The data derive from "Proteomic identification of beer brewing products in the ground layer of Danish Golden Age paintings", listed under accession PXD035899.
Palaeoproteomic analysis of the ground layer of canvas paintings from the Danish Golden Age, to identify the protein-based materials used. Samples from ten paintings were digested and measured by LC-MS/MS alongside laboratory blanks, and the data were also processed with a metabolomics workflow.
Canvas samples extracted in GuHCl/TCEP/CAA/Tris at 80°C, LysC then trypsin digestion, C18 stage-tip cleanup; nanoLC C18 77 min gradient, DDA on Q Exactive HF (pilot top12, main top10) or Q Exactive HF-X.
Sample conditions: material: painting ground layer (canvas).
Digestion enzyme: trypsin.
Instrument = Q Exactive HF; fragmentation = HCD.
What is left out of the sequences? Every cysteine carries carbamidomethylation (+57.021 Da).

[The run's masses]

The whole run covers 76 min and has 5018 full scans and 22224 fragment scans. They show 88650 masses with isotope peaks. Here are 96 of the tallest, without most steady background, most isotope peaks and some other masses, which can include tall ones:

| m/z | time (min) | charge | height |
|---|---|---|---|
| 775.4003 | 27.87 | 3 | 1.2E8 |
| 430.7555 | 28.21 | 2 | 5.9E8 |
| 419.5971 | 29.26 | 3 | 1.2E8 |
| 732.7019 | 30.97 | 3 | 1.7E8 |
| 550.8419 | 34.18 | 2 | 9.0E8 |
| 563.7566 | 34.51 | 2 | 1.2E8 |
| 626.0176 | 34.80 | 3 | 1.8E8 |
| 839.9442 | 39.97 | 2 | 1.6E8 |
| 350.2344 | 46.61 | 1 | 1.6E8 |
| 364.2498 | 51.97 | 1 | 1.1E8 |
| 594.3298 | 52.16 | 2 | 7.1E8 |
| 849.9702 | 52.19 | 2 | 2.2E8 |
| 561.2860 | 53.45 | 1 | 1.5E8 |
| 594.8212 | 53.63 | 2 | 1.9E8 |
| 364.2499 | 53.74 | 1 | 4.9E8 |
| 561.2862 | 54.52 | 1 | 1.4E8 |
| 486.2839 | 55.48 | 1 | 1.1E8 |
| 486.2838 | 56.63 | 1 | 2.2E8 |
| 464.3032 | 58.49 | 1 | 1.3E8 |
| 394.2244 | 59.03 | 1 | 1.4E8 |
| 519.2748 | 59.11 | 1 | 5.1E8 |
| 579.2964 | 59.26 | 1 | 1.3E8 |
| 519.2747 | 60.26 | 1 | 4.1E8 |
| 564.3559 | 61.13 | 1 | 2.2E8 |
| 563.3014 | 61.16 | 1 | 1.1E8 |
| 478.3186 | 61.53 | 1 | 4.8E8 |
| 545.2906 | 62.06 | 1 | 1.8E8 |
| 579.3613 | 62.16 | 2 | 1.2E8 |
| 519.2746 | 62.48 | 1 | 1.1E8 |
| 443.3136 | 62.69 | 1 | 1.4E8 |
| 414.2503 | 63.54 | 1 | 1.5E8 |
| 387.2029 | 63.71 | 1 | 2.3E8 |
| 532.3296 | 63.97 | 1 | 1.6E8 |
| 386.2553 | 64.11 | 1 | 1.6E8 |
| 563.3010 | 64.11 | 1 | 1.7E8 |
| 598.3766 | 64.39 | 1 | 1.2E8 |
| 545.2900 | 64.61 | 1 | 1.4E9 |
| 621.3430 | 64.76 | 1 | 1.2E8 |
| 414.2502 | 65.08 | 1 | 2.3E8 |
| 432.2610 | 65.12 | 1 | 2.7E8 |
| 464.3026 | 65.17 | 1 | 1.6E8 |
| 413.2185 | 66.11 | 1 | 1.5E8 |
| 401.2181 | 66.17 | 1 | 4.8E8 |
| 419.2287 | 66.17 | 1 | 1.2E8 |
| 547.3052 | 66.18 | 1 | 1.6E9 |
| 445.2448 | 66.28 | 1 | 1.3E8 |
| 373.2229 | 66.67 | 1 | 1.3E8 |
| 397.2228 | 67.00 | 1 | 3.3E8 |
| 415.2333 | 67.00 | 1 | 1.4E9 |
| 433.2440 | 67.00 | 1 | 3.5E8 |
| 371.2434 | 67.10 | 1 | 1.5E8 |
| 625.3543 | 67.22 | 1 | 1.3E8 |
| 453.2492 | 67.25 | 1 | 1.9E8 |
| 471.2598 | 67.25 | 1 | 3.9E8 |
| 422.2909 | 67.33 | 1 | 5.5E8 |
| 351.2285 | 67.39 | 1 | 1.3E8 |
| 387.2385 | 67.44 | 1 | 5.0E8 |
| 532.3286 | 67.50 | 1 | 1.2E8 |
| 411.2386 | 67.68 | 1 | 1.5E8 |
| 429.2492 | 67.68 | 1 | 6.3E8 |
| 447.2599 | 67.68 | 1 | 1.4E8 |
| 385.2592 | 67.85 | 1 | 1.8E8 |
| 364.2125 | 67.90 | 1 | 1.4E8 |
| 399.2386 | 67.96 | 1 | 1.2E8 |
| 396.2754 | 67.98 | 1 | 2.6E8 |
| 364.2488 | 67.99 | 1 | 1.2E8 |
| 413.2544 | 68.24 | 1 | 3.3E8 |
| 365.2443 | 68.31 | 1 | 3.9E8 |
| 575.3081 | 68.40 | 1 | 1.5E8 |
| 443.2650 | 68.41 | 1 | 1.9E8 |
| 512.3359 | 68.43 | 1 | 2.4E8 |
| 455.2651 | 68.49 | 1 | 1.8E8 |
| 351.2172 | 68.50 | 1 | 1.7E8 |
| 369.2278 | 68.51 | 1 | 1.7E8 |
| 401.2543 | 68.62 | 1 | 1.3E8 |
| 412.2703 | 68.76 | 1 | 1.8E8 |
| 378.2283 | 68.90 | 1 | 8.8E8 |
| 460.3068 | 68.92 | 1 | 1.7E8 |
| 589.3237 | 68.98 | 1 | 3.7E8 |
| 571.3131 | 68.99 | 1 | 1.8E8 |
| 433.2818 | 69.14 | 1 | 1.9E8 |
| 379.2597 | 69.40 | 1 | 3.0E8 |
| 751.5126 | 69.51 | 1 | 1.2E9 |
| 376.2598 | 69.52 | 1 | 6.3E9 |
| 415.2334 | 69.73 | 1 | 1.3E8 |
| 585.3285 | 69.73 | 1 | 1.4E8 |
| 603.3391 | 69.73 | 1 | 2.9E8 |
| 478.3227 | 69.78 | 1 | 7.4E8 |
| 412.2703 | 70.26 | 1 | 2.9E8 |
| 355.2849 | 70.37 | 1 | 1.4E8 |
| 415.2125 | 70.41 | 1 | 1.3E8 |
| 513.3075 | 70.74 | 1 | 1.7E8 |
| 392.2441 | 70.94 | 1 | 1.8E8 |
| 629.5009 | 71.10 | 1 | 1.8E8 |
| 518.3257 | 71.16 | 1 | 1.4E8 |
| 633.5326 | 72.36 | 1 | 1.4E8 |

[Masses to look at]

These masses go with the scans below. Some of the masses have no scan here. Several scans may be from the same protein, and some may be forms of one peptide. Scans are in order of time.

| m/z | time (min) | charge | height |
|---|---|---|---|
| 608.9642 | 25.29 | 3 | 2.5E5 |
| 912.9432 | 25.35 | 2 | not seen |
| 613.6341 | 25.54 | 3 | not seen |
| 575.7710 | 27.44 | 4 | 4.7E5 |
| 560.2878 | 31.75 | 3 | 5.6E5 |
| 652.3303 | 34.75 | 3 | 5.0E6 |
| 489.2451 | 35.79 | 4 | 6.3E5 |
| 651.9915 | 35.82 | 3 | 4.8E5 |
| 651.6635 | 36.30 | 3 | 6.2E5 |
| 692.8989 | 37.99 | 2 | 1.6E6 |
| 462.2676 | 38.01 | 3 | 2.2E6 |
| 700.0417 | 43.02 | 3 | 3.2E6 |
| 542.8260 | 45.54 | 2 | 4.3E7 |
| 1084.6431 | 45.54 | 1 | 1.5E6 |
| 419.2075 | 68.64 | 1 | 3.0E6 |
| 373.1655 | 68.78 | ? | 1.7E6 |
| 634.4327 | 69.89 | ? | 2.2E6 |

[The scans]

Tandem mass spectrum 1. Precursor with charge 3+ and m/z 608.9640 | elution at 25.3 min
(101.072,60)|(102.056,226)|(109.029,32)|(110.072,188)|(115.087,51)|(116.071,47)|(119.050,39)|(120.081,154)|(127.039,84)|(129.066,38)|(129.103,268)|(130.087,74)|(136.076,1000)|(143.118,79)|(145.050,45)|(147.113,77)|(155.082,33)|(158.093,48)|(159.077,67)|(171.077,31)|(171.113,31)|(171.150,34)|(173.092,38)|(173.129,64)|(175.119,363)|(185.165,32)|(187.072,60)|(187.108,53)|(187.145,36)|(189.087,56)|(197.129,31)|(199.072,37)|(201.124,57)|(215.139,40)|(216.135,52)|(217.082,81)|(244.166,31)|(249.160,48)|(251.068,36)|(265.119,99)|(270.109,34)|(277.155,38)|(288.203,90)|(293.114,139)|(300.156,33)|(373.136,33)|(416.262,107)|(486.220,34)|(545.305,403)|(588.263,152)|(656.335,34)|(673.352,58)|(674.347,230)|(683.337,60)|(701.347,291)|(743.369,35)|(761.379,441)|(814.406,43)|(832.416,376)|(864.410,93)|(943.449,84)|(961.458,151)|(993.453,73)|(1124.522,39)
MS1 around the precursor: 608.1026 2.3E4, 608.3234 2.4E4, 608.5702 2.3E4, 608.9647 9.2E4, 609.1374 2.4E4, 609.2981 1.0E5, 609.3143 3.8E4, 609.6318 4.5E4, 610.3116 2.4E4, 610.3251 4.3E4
Match: SKGEGEIYEASEEQIR (99%)
Peak identities: y(1) (175.119); y(2) (288.203); y(3) (416.262); y(4) (545.305); y(5) (674.347); y(6) (761.379); y(7) (832.416); y(8) (961.458); y(9) (1124.522); b(2) (216.135); b(6) (588.263); b(7) (701.347); b(8) (864.410); b(9) (993.453); y(1)-NH3 (158.093); y(5)-H2O (656.335); y(6)-H2O (743.369); y(7)-H2O (814.406); y(8)-H2O (943.449); b(7)-H2O (683.337); a(7) (673.352); int(AS) (159.077); int(GE) (187.072); int(SE-CO) (189.087); int(SE-H2O) (199.072); int(SE) (217.082); int(IY-CO) (249.160); int(YE-CO) (265.119); int(IY) (277.155); int(YE) (293.114); int(GEI) (300.156); int(GEGE) (373.136); Q immonium (101.072); E immonium (102.056); Y immonium (136.076)

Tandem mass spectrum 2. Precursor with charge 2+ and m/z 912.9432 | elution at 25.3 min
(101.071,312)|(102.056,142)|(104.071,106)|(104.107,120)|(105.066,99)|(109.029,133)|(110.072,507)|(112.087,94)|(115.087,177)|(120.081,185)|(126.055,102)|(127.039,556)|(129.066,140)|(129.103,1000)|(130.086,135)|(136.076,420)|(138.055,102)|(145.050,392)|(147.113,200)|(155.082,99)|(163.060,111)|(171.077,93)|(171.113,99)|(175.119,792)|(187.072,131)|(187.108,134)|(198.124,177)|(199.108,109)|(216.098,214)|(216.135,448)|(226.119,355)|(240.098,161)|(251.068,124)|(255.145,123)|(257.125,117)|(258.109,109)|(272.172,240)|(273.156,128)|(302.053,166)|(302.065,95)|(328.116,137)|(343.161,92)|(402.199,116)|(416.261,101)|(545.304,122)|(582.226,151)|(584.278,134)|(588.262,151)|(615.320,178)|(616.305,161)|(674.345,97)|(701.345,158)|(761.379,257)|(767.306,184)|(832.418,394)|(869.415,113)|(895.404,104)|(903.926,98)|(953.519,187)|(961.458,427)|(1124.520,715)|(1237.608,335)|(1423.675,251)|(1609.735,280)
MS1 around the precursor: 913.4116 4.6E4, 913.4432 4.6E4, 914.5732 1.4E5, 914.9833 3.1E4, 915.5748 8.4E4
The same neutral mass as scan 1, in a different charge state and at about the same time. Shared peaks include scan 1's y(1), y(3), y(4), y(5), y(6), y(7), y(8) and y(9).
Match: SKGEGEIYEASEEQIR (99%)
Peak identities: y(1) (175.119); y(3) (416.261); y(4) (545.304); y(5) (674.345); y(6) (761.379); y(7) (832.418); y(8) (961.458); y(9) (1124.520); y(10) (1237.608); y(12) (1423.675); y(14) (1609.735); y(15)²⁺ (869.415); b(2) (216.135); b(3) (273.156); b(4) (402.199); b(6) (588.262); b(7) (701.345); b(2)-H2O (198.124); b(2)-NH3 (199.108); b(3)-H2O (255.145); precursor-H2O²⁺ (903.926); int(GE) (187.072); int(EQ-H2O) (240.098); int(EQ) (258.109); Q immonium (101.071); E immonium (102.056); R-NH3 immonium (112.087); Y immonium (136.076)

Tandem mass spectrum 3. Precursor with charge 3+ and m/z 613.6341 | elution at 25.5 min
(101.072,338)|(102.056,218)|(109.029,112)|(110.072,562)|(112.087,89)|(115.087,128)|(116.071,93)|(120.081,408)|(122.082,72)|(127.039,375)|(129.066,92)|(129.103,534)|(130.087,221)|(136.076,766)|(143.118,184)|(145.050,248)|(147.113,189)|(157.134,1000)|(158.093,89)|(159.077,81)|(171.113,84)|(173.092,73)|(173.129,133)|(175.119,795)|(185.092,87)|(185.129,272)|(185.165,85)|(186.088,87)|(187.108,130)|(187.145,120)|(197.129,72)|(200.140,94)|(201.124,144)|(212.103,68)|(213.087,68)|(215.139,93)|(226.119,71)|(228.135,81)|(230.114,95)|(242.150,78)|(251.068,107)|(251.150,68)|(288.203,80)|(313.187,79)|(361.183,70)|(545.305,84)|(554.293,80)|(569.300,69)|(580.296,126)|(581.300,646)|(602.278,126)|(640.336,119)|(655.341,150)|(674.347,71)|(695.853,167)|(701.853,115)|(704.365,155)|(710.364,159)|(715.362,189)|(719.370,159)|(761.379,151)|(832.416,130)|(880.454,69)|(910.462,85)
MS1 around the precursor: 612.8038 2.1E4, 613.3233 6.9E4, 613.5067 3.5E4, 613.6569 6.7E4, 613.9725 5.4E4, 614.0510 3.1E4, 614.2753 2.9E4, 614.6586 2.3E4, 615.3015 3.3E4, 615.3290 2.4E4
Compared with scan 2, the neutral mass is about 14.01 Da heavier. Shared peaks include scan 2's y(1), y(4), y(5), y(6) and y(7). Moved by the same mass: that scan's b(6) to 602.278, b(7) to 715.362.
Match: SK[+14.0157]GEGEIYEASEEQIR (70%); alternatively SKGEGE[+14.0157]IYEASEEQIR (10%); alternatively SKGE[+14.0157]GEIYEASEEQIR (5%)
The site of the modification is ambiguous.
Peak identities for the leading candidate: y(1) (175.119); y(2) (288.203); y(4) (545.305); y(5) (674.347); y(6) (761.379); y(7) (832.416); b(6) (602.278); b(7) (715.362); y(1)-NH3 (158.093); Q immonium (101.072); E immonium (102.056); R-NH3 immonium (112.087); Y immonium (136.076)

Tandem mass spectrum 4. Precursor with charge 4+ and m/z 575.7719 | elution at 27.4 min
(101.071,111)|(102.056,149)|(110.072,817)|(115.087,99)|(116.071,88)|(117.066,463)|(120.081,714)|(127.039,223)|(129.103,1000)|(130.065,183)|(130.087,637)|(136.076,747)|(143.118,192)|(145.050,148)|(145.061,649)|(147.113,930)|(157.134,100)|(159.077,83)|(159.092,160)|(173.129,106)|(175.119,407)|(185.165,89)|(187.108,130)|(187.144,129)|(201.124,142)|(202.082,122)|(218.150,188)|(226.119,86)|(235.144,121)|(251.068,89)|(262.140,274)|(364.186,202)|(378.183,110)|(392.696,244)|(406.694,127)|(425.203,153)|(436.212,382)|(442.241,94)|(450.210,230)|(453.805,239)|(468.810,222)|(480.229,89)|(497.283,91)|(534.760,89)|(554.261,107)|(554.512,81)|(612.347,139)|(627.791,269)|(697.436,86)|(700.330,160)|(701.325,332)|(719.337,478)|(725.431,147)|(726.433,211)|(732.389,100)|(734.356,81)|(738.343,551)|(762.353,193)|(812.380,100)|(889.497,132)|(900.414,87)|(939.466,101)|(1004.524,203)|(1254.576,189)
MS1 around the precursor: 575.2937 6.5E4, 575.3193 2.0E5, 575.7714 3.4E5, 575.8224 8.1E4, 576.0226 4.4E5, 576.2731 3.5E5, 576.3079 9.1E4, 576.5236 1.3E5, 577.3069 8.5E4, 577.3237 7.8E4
Match: SGGSGRPYHFGQ[+0.9840]ESYREWAK (98%)
Peak identities: y(1) (147.113); y(2) (218.150); y(7) (939.466); y(8)²⁺ (534.760); y(10) (1254.576); y(10)²⁺ (627.791); y(11)²⁺ (701.325); y(17)³⁺ (700.330); y(18)³⁺ (719.337); y(19)³⁺ (738.343); b(2) (145.061); b(3) (202.082); b(8) (762.353); b(9)²⁺ (450.210); y(1)-H2O (129.103); y(1)-NH3 (130.087); y(2)-NH3 (201.124); a(2) (117.066); a(8) (734.356); E immonium (102.056); H immonium (110.072); F immonium (120.081); Y immonium (136.076); W immonium (159.092)

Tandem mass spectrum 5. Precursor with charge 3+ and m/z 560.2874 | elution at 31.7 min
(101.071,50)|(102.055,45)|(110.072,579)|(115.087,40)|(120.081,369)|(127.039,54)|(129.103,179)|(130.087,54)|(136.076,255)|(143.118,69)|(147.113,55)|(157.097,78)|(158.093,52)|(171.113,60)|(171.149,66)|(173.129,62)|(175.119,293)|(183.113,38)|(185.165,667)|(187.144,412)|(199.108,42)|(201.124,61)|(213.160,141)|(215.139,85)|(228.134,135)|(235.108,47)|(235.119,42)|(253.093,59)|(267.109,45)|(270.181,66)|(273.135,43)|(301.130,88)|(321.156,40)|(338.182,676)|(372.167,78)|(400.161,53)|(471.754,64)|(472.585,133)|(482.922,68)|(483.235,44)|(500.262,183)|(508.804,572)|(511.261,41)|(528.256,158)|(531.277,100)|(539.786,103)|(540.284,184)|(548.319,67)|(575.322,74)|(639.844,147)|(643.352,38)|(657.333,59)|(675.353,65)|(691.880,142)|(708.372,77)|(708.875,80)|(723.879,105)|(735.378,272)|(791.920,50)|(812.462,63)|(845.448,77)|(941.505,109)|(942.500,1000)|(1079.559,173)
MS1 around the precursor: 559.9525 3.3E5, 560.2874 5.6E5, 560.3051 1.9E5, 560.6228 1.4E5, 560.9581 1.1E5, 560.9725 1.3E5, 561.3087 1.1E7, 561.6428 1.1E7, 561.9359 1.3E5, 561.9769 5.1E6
Match: FDHELLRGSIGDYR with an M+1 precursor (80%); alternatively FDHELIRGSIGDYR with an M+1 precursor (10%)
These differ only by I and L, which have the same mass.
Peak identities for the leading candidate: y(1) (175.119); y(2) (338.182); y(10)²⁺ (575.322); y(11)²⁺ (639.844); y(12)²⁺ (708.372); y(12)³⁺ (472.585); b(3) (400.161); y(1)-NH3 (158.093); y(2)-NH3 (321.156); a(2) (235.108); a(3) (372.167); E immonium (102.055); H immonium (110.072); F immonium (120.081); Y immonium (136.076); y(12)²⁺+i (708.875)

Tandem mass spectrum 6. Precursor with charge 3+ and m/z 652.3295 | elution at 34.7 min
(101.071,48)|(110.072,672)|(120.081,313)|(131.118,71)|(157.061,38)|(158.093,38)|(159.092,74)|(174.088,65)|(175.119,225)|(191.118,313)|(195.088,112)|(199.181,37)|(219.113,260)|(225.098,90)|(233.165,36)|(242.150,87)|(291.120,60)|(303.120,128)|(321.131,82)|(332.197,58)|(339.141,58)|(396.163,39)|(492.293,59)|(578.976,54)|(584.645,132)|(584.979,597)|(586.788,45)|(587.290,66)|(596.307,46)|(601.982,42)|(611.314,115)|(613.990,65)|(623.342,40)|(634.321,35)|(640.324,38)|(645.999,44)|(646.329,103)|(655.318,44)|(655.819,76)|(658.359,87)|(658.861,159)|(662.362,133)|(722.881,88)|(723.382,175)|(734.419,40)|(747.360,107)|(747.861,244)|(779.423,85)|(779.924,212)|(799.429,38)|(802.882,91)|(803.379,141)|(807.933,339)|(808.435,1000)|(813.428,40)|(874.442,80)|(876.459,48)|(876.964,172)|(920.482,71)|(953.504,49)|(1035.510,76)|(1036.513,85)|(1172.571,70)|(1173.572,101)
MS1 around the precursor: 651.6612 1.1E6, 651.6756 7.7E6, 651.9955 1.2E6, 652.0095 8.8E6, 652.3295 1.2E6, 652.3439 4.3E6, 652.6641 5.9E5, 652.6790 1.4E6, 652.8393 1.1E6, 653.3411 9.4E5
Match: AFLQPSHHDADEIAFVR with an M+2 precursor (95%)
Peak identities: y(1) (175.119); y(4) (492.293); y(6) (734.419); y(8) (920.482); y(9) (1035.510); y(10) (1172.571); y(10)²⁺ (586.788); y(11)²⁺ (655.318); y(13)²⁺ (747.360); b(2) (219.113); b(3) (332.197); y(1)-NH3 (158.093); y(14)-NH3²⁺ (802.882); a(2) (191.118); Q immonium (101.071); H immonium (110.072); F immonium (120.081); y(10)²⁺+i (587.290); y(11)²⁺+i (655.819); y(13)²⁺+i (747.861); y(14)-NH3²⁺+i (803.379); y(9)+i (1036.513); y(10)+i (1173.572)

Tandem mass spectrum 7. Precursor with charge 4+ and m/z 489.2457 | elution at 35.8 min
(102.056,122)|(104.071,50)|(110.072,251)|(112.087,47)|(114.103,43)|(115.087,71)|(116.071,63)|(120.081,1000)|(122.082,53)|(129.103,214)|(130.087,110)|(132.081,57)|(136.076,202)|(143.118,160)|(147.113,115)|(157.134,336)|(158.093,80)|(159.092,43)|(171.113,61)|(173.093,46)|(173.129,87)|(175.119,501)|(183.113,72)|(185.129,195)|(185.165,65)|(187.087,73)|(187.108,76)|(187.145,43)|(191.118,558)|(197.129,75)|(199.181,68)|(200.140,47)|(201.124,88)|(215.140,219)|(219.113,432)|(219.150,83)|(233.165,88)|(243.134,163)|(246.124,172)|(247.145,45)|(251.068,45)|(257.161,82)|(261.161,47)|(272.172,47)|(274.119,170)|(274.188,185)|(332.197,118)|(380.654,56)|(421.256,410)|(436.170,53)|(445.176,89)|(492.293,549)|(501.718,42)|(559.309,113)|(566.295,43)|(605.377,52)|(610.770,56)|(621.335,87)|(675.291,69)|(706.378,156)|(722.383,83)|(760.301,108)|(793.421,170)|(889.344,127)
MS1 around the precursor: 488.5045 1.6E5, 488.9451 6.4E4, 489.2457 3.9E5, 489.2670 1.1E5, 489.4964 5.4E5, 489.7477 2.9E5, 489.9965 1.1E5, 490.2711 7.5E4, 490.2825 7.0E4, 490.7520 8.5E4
Match: AFLQ[+0.9840]PSHHDADEIAFVR (85%)
Peak identities: y(1) (175.119); y(2) (274.188); y(3) (421.256); y(4) (492.293); y(5) (605.377); b(2) (219.113); b(3) (332.197); b(11)²⁺ (610.770); b(12)²⁺ (675.291); y(1)-NH3 (158.093); y(2)-NH3 (257.161); a(2) (191.118); int(IA-CO) (157.134); int(IA) (185.129); int(LQ[+0.9840]-CO) (215.140); int(FV-CO) (219.150); int(FL-CO) (233.165); int(LQ[+0.9840]) (243.134); int(FV) (247.145); int(FL) (261.161); E immonium (102.056); H immonium (110.072); R-NH3 immonium (112.087); F immonium (120.081)

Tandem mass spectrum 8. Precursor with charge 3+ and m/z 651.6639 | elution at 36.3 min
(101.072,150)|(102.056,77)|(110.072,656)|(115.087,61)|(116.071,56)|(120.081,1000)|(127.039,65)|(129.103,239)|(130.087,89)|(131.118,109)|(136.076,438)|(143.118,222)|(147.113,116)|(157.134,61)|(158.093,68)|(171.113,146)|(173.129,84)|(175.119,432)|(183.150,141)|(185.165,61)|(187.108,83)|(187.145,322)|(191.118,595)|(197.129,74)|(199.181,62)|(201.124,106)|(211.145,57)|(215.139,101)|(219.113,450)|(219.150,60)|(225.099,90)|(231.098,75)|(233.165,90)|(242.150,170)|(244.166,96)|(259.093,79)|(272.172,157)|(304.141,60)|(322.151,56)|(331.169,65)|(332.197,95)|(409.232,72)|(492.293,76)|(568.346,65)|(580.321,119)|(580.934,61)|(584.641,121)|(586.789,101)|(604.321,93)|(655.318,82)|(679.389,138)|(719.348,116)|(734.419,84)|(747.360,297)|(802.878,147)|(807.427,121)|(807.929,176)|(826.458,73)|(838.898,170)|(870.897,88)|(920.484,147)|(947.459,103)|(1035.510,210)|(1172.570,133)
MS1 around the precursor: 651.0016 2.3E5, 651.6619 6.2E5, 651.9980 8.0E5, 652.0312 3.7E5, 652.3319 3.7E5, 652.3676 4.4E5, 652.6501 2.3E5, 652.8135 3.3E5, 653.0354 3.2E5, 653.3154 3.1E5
Compared with scan 7, the neutral mass is about 0.98 Da lighter. Shared peaks include that scan's b(2), b(3), y(1) and y(4).
Match: AFLQPSHHDADEIAFVR (99%)
Peak identities: y(1) (175.119); y(4) (492.293); y(6) (734.419); y(8) (920.484); y(9) (1035.510); y(10) (1172.570); y(10)²⁺ (586.789); y(11)²⁺ (655.318); y(13)²⁺ (747.360); b(2) (219.113); b(3) (332.197); y(1)-NH3 (158.093); y(14)-NH3²⁺ (802.878); a(2) (191.118); int(SH) (225.099); int(LQ) (242.150); int(PSH-H2O) (304.141); int(PSH) (322.151); Q immonium (101.072); E immonium (102.056); H immonium (110.072); F immonium (120.081)

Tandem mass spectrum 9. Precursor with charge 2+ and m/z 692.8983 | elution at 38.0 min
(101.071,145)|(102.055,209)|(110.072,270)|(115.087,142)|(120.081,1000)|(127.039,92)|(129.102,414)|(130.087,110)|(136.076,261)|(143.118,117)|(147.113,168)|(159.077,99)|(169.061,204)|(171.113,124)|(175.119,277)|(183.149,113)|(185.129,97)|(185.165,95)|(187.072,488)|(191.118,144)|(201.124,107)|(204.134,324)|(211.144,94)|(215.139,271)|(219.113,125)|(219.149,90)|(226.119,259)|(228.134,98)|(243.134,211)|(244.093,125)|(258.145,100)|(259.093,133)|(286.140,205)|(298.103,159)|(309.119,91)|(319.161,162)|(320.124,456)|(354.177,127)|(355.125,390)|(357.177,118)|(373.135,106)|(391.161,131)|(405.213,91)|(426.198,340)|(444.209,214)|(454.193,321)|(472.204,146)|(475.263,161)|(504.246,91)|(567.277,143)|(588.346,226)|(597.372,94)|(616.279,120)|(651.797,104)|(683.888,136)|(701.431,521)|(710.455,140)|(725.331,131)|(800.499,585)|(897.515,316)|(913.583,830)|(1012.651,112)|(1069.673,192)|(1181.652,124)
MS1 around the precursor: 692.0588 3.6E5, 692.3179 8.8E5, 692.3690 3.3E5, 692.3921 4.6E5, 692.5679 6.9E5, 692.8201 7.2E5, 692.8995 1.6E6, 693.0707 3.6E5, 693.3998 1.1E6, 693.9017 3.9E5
Match: EGEGVLVLLRN[+0.9840]GK (99%)
Peak identities: y(1) (147.113); y(2) (204.134); y(3) (319.161); y(4) (475.263); y(5) (588.346); y(6) (701.431); y(7) (800.499); y(8) (913.583); y(9) (1012.651); y(10) (1069.673); b(2) (187.072); b(4) (373.135); b(5) (472.204); b(11) (1181.652); y(1)-H2O (129.102); y(1)-NH3 (130.087); b(2)-H2O (169.061); b(3)-H2O (298.103); b(4)-H2O (355.125); b(5)-H2O (454.193); b(6)-H2O (567.277); a(1) (102.055); a(2) (159.077); a(5) (444.209); precursor-H2O²⁺ (683.888); int(GEG) (244.093); int(EGV) (286.140)

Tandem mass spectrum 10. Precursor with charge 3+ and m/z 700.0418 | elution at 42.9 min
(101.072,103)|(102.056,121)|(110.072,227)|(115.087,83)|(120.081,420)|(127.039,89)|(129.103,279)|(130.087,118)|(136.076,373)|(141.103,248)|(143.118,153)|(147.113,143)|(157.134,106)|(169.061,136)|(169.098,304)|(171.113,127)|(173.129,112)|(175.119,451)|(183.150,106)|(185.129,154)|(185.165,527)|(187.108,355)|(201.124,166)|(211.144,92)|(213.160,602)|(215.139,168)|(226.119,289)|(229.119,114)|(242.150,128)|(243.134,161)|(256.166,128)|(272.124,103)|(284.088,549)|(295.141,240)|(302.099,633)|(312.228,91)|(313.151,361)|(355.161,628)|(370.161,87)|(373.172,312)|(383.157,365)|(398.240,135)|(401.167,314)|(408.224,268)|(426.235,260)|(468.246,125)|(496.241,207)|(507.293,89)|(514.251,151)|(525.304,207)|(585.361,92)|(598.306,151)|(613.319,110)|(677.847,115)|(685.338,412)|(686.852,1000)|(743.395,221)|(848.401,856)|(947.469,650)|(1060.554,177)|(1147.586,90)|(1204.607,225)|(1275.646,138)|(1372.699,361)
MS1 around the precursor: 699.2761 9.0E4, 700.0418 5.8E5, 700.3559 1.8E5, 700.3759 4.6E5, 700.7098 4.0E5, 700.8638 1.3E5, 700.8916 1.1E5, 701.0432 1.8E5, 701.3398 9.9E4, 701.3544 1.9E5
Match: EGDVIVIPAGSIVYSANTHR (99%)
Peak identities: y(1) (175.119); y(5) (598.306); y(6) (685.338); y(7) (848.401); y(8) (947.469); y(9) (1060.554); y(10) (1147.586); y(11) (1204.607); y(12) (1275.646); y(13) (1372.699); y(13)²⁺ (686.852); y(14)²⁺ (743.395); b(3) (302.099); b(4) (401.167); b(5) (514.251); b(6) (613.319); y(13)-H2O²⁺ (677.847); b(2)-H2O (169.061); b(3)-H2O (284.088); b(4)-H2O (383.157); b(5)-H2O (496.241); a(1) (102.056); a(4) (373.172); int(PA-CO) (141.103); int(PA) (169.098); int(SI-CO) (173.129); int(IP-CO) (183.150); int(VI-CO) (185.165); int(SI) (201.124); int(IP) (211.144); int(VI) (213.160); int(PAG) (226.119); int(GDV) (272.124); int(VIV) (312.228); int(PAGS) (313.151); int(PAGSI) (426.235); int(PAGSIV) (525.304); H immonium (110.072); Y immonium (136.076)

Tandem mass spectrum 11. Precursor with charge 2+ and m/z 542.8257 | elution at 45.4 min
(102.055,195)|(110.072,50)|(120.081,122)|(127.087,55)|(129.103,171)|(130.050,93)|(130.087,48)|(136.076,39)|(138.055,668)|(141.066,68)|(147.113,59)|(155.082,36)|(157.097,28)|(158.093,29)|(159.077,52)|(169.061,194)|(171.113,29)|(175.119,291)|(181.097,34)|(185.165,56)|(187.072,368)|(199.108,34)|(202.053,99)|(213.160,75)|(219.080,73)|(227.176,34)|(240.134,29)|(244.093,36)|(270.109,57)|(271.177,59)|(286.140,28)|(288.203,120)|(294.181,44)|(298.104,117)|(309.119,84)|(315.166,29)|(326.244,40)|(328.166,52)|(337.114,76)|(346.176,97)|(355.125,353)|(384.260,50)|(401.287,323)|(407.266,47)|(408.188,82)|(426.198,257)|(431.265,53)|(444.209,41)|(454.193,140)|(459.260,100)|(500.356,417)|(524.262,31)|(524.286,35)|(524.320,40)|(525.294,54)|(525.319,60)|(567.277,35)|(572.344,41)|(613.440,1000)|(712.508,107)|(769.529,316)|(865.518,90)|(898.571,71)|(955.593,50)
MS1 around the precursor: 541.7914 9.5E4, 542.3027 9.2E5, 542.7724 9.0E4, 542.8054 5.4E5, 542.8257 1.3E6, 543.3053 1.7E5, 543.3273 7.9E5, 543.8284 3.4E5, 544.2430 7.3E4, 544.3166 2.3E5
Against scan 9, this peptide measures about 300.15 Da lighter. Shared peaks include scan 9's b(2). Moved by the same mass: scan 9's y(4) to 175.119 (y(1) here), y(5) to 288.203 (y(2) here), y(6) to 401.287 (y(3) here), y(7) to 500.356 (y(4) here), y(8) to 613.440 (y(5) here).
Match: EGEGVLVLLR (99%)
Peak identities: y(1) (175.119); y(2) (288.203); y(3) (401.287); y(4) (500.356); y(5) (613.440); y(6) (712.508); y(7) (769.529); y(8) (898.571); y(9) (955.593); b(2) (187.072); y(1)-NH3 (158.093); y(2)-NH3 (271.177); y(3)-NH3 (384.260); b(2)-H2O (169.061); b(3)-H2O (298.104); b(4)-H2O (355.125); b(5)-H2O (454.193); b(6)-H2O (567.277); a(1) (102.055); a(2) (159.077); int(GV-CO) (129.103); int(GV) (157.097); int(VL-CO) (185.165); int(VL) (213.160); int(LL) (227.176); int(GEG) (244.093); int(EGV) (286.140); int(LVL) (326.244)

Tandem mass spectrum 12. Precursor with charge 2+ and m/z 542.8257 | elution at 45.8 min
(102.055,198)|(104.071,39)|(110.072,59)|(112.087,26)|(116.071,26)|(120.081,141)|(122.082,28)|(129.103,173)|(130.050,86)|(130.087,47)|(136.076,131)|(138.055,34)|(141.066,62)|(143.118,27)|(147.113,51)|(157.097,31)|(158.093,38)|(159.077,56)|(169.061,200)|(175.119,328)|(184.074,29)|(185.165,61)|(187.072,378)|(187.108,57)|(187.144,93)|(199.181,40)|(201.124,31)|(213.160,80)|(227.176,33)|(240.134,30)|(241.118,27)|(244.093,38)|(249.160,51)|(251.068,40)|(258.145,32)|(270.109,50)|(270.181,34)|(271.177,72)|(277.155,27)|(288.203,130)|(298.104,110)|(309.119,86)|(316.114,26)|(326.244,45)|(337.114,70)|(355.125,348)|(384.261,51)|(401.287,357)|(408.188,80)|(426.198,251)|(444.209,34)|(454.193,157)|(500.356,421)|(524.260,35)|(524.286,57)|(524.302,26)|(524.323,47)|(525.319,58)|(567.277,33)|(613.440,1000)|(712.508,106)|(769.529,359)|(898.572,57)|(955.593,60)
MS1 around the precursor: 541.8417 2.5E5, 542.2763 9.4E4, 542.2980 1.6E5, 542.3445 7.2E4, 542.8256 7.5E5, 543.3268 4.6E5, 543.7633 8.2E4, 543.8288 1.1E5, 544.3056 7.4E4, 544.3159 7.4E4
Same precursor as scan 11 and at about the same time. Shared peaks include that scan's y(2), y(3), y(4), y(5), y(6), y(7), y(8) and y(9).
Match: EGEGVLVLLR (99%)
Peak identities: y(1) (175.119); y(2) (288.203); y(3) (401.287); y(4) (500.356); y(5) (613.440); y(6) (712.508); y(7) (769.529); y(8) (898.572); y(9) (955.593); b(2) (187.072); b(3) (316.114); y(1)-NH3 (158.093); y(2)-NH3 (271.177); y(3)-NH3 (384.261); b(2)-H2O (169.061); b(3)-H2O (298.104); b(4)-H2O (355.125); b(5)-H2O (454.193); b(6)-H2O (567.277); a(1) (102.055); a(2) (159.077); int(GV-CO) (129.103); int(GV) (157.097); int(VL-CO) (185.165); int(LL-CO) (199.181); int(VL) (213.160); int(LL) (227.176); int(GEG) (244.093); int(GVL) (270.181); int(LVL) (326.244); R-NH3 immonium (112.087)

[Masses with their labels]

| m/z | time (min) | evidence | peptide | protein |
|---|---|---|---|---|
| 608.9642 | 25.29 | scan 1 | SKGEGEIYEASEEQIR | Cupin type-1 domain-containing protein (A0A9R1KPG0) |
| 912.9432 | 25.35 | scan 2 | SKGEGEIYEASEEQIR | Cupin type-1 domain-containing protein (A0A9R1KPG0) |
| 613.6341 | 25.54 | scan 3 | SK[+14.0157]GEGEIYEASEEQIR (site uncertain) | Cupin type-1 domain-containing protein (A0A9R1KPG0) |
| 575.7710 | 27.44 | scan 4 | SGGSGRPYHFGQ[+0.9840]ESYREWAK | Cupin type-1 domain-containing protein (A0A9R1KPG0) |
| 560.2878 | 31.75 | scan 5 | FDHELLRGSIGDYR with an M+1 precursor (I or L uncertain) | Cupin type-1 domain-containing protein (A0A9R1KPG0) |
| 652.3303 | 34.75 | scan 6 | AFLQPSHHDADEIAFVR with an M+2 precursor | Cupin type-1 domain-containing protein (A0A9R1KPG0) |
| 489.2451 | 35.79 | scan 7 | AFLQ[+0.9840]PSHHDADEIAFVR | Cupin type-1 domain-containing protein (A0A9R1KPG0) |
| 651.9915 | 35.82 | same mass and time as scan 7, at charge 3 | AFLQ[+0.9840]PSHHDADEIAFVR | Cupin type-1 domain-containing protein (A0A9R1KPG0) |
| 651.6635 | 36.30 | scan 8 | AFLQPSHHDADEIAFVR | Cupin type-1 domain-containing protein (A0A9R1KPG0) |
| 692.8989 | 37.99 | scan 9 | EGEGVLVLLRN[+0.9840]GK | Cupin type-1 domain-containing protein (A0A9R1KPG0) |
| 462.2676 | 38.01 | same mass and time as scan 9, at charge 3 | EGEGVLVLLRN[+0.9840]GK | Cupin type-1 domain-containing protein (A0A9R1KPG0) |
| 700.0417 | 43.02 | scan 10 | EGDVIVIPAGSIVYSANTHR | Cupin type-1 domain-containing protein (A0A9R1KPG0) |
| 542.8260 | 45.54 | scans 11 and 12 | EGEGVLVLLR | Cupin type-1 domain-containing protein (A0A9R1KPG0) |
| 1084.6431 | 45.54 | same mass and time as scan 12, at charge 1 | EGEGVLVLLR | Cupin type-1 domain-containing protein (A0A9R1KPG0) |
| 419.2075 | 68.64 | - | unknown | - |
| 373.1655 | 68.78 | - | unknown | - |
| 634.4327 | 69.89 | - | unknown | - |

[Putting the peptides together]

- Scans 1, 2, 3, 4, 5, 6, 7, 8, 9, 10, 11 and 12: 7 peptides of Cupin type-1 domain-containing protein (CFC21_068117, A0A9R1KPG0, Triticum aestivum). These scans cover residues 48-67, 79-92, 102-131, 139-158 and 221-236 of its 500 residues.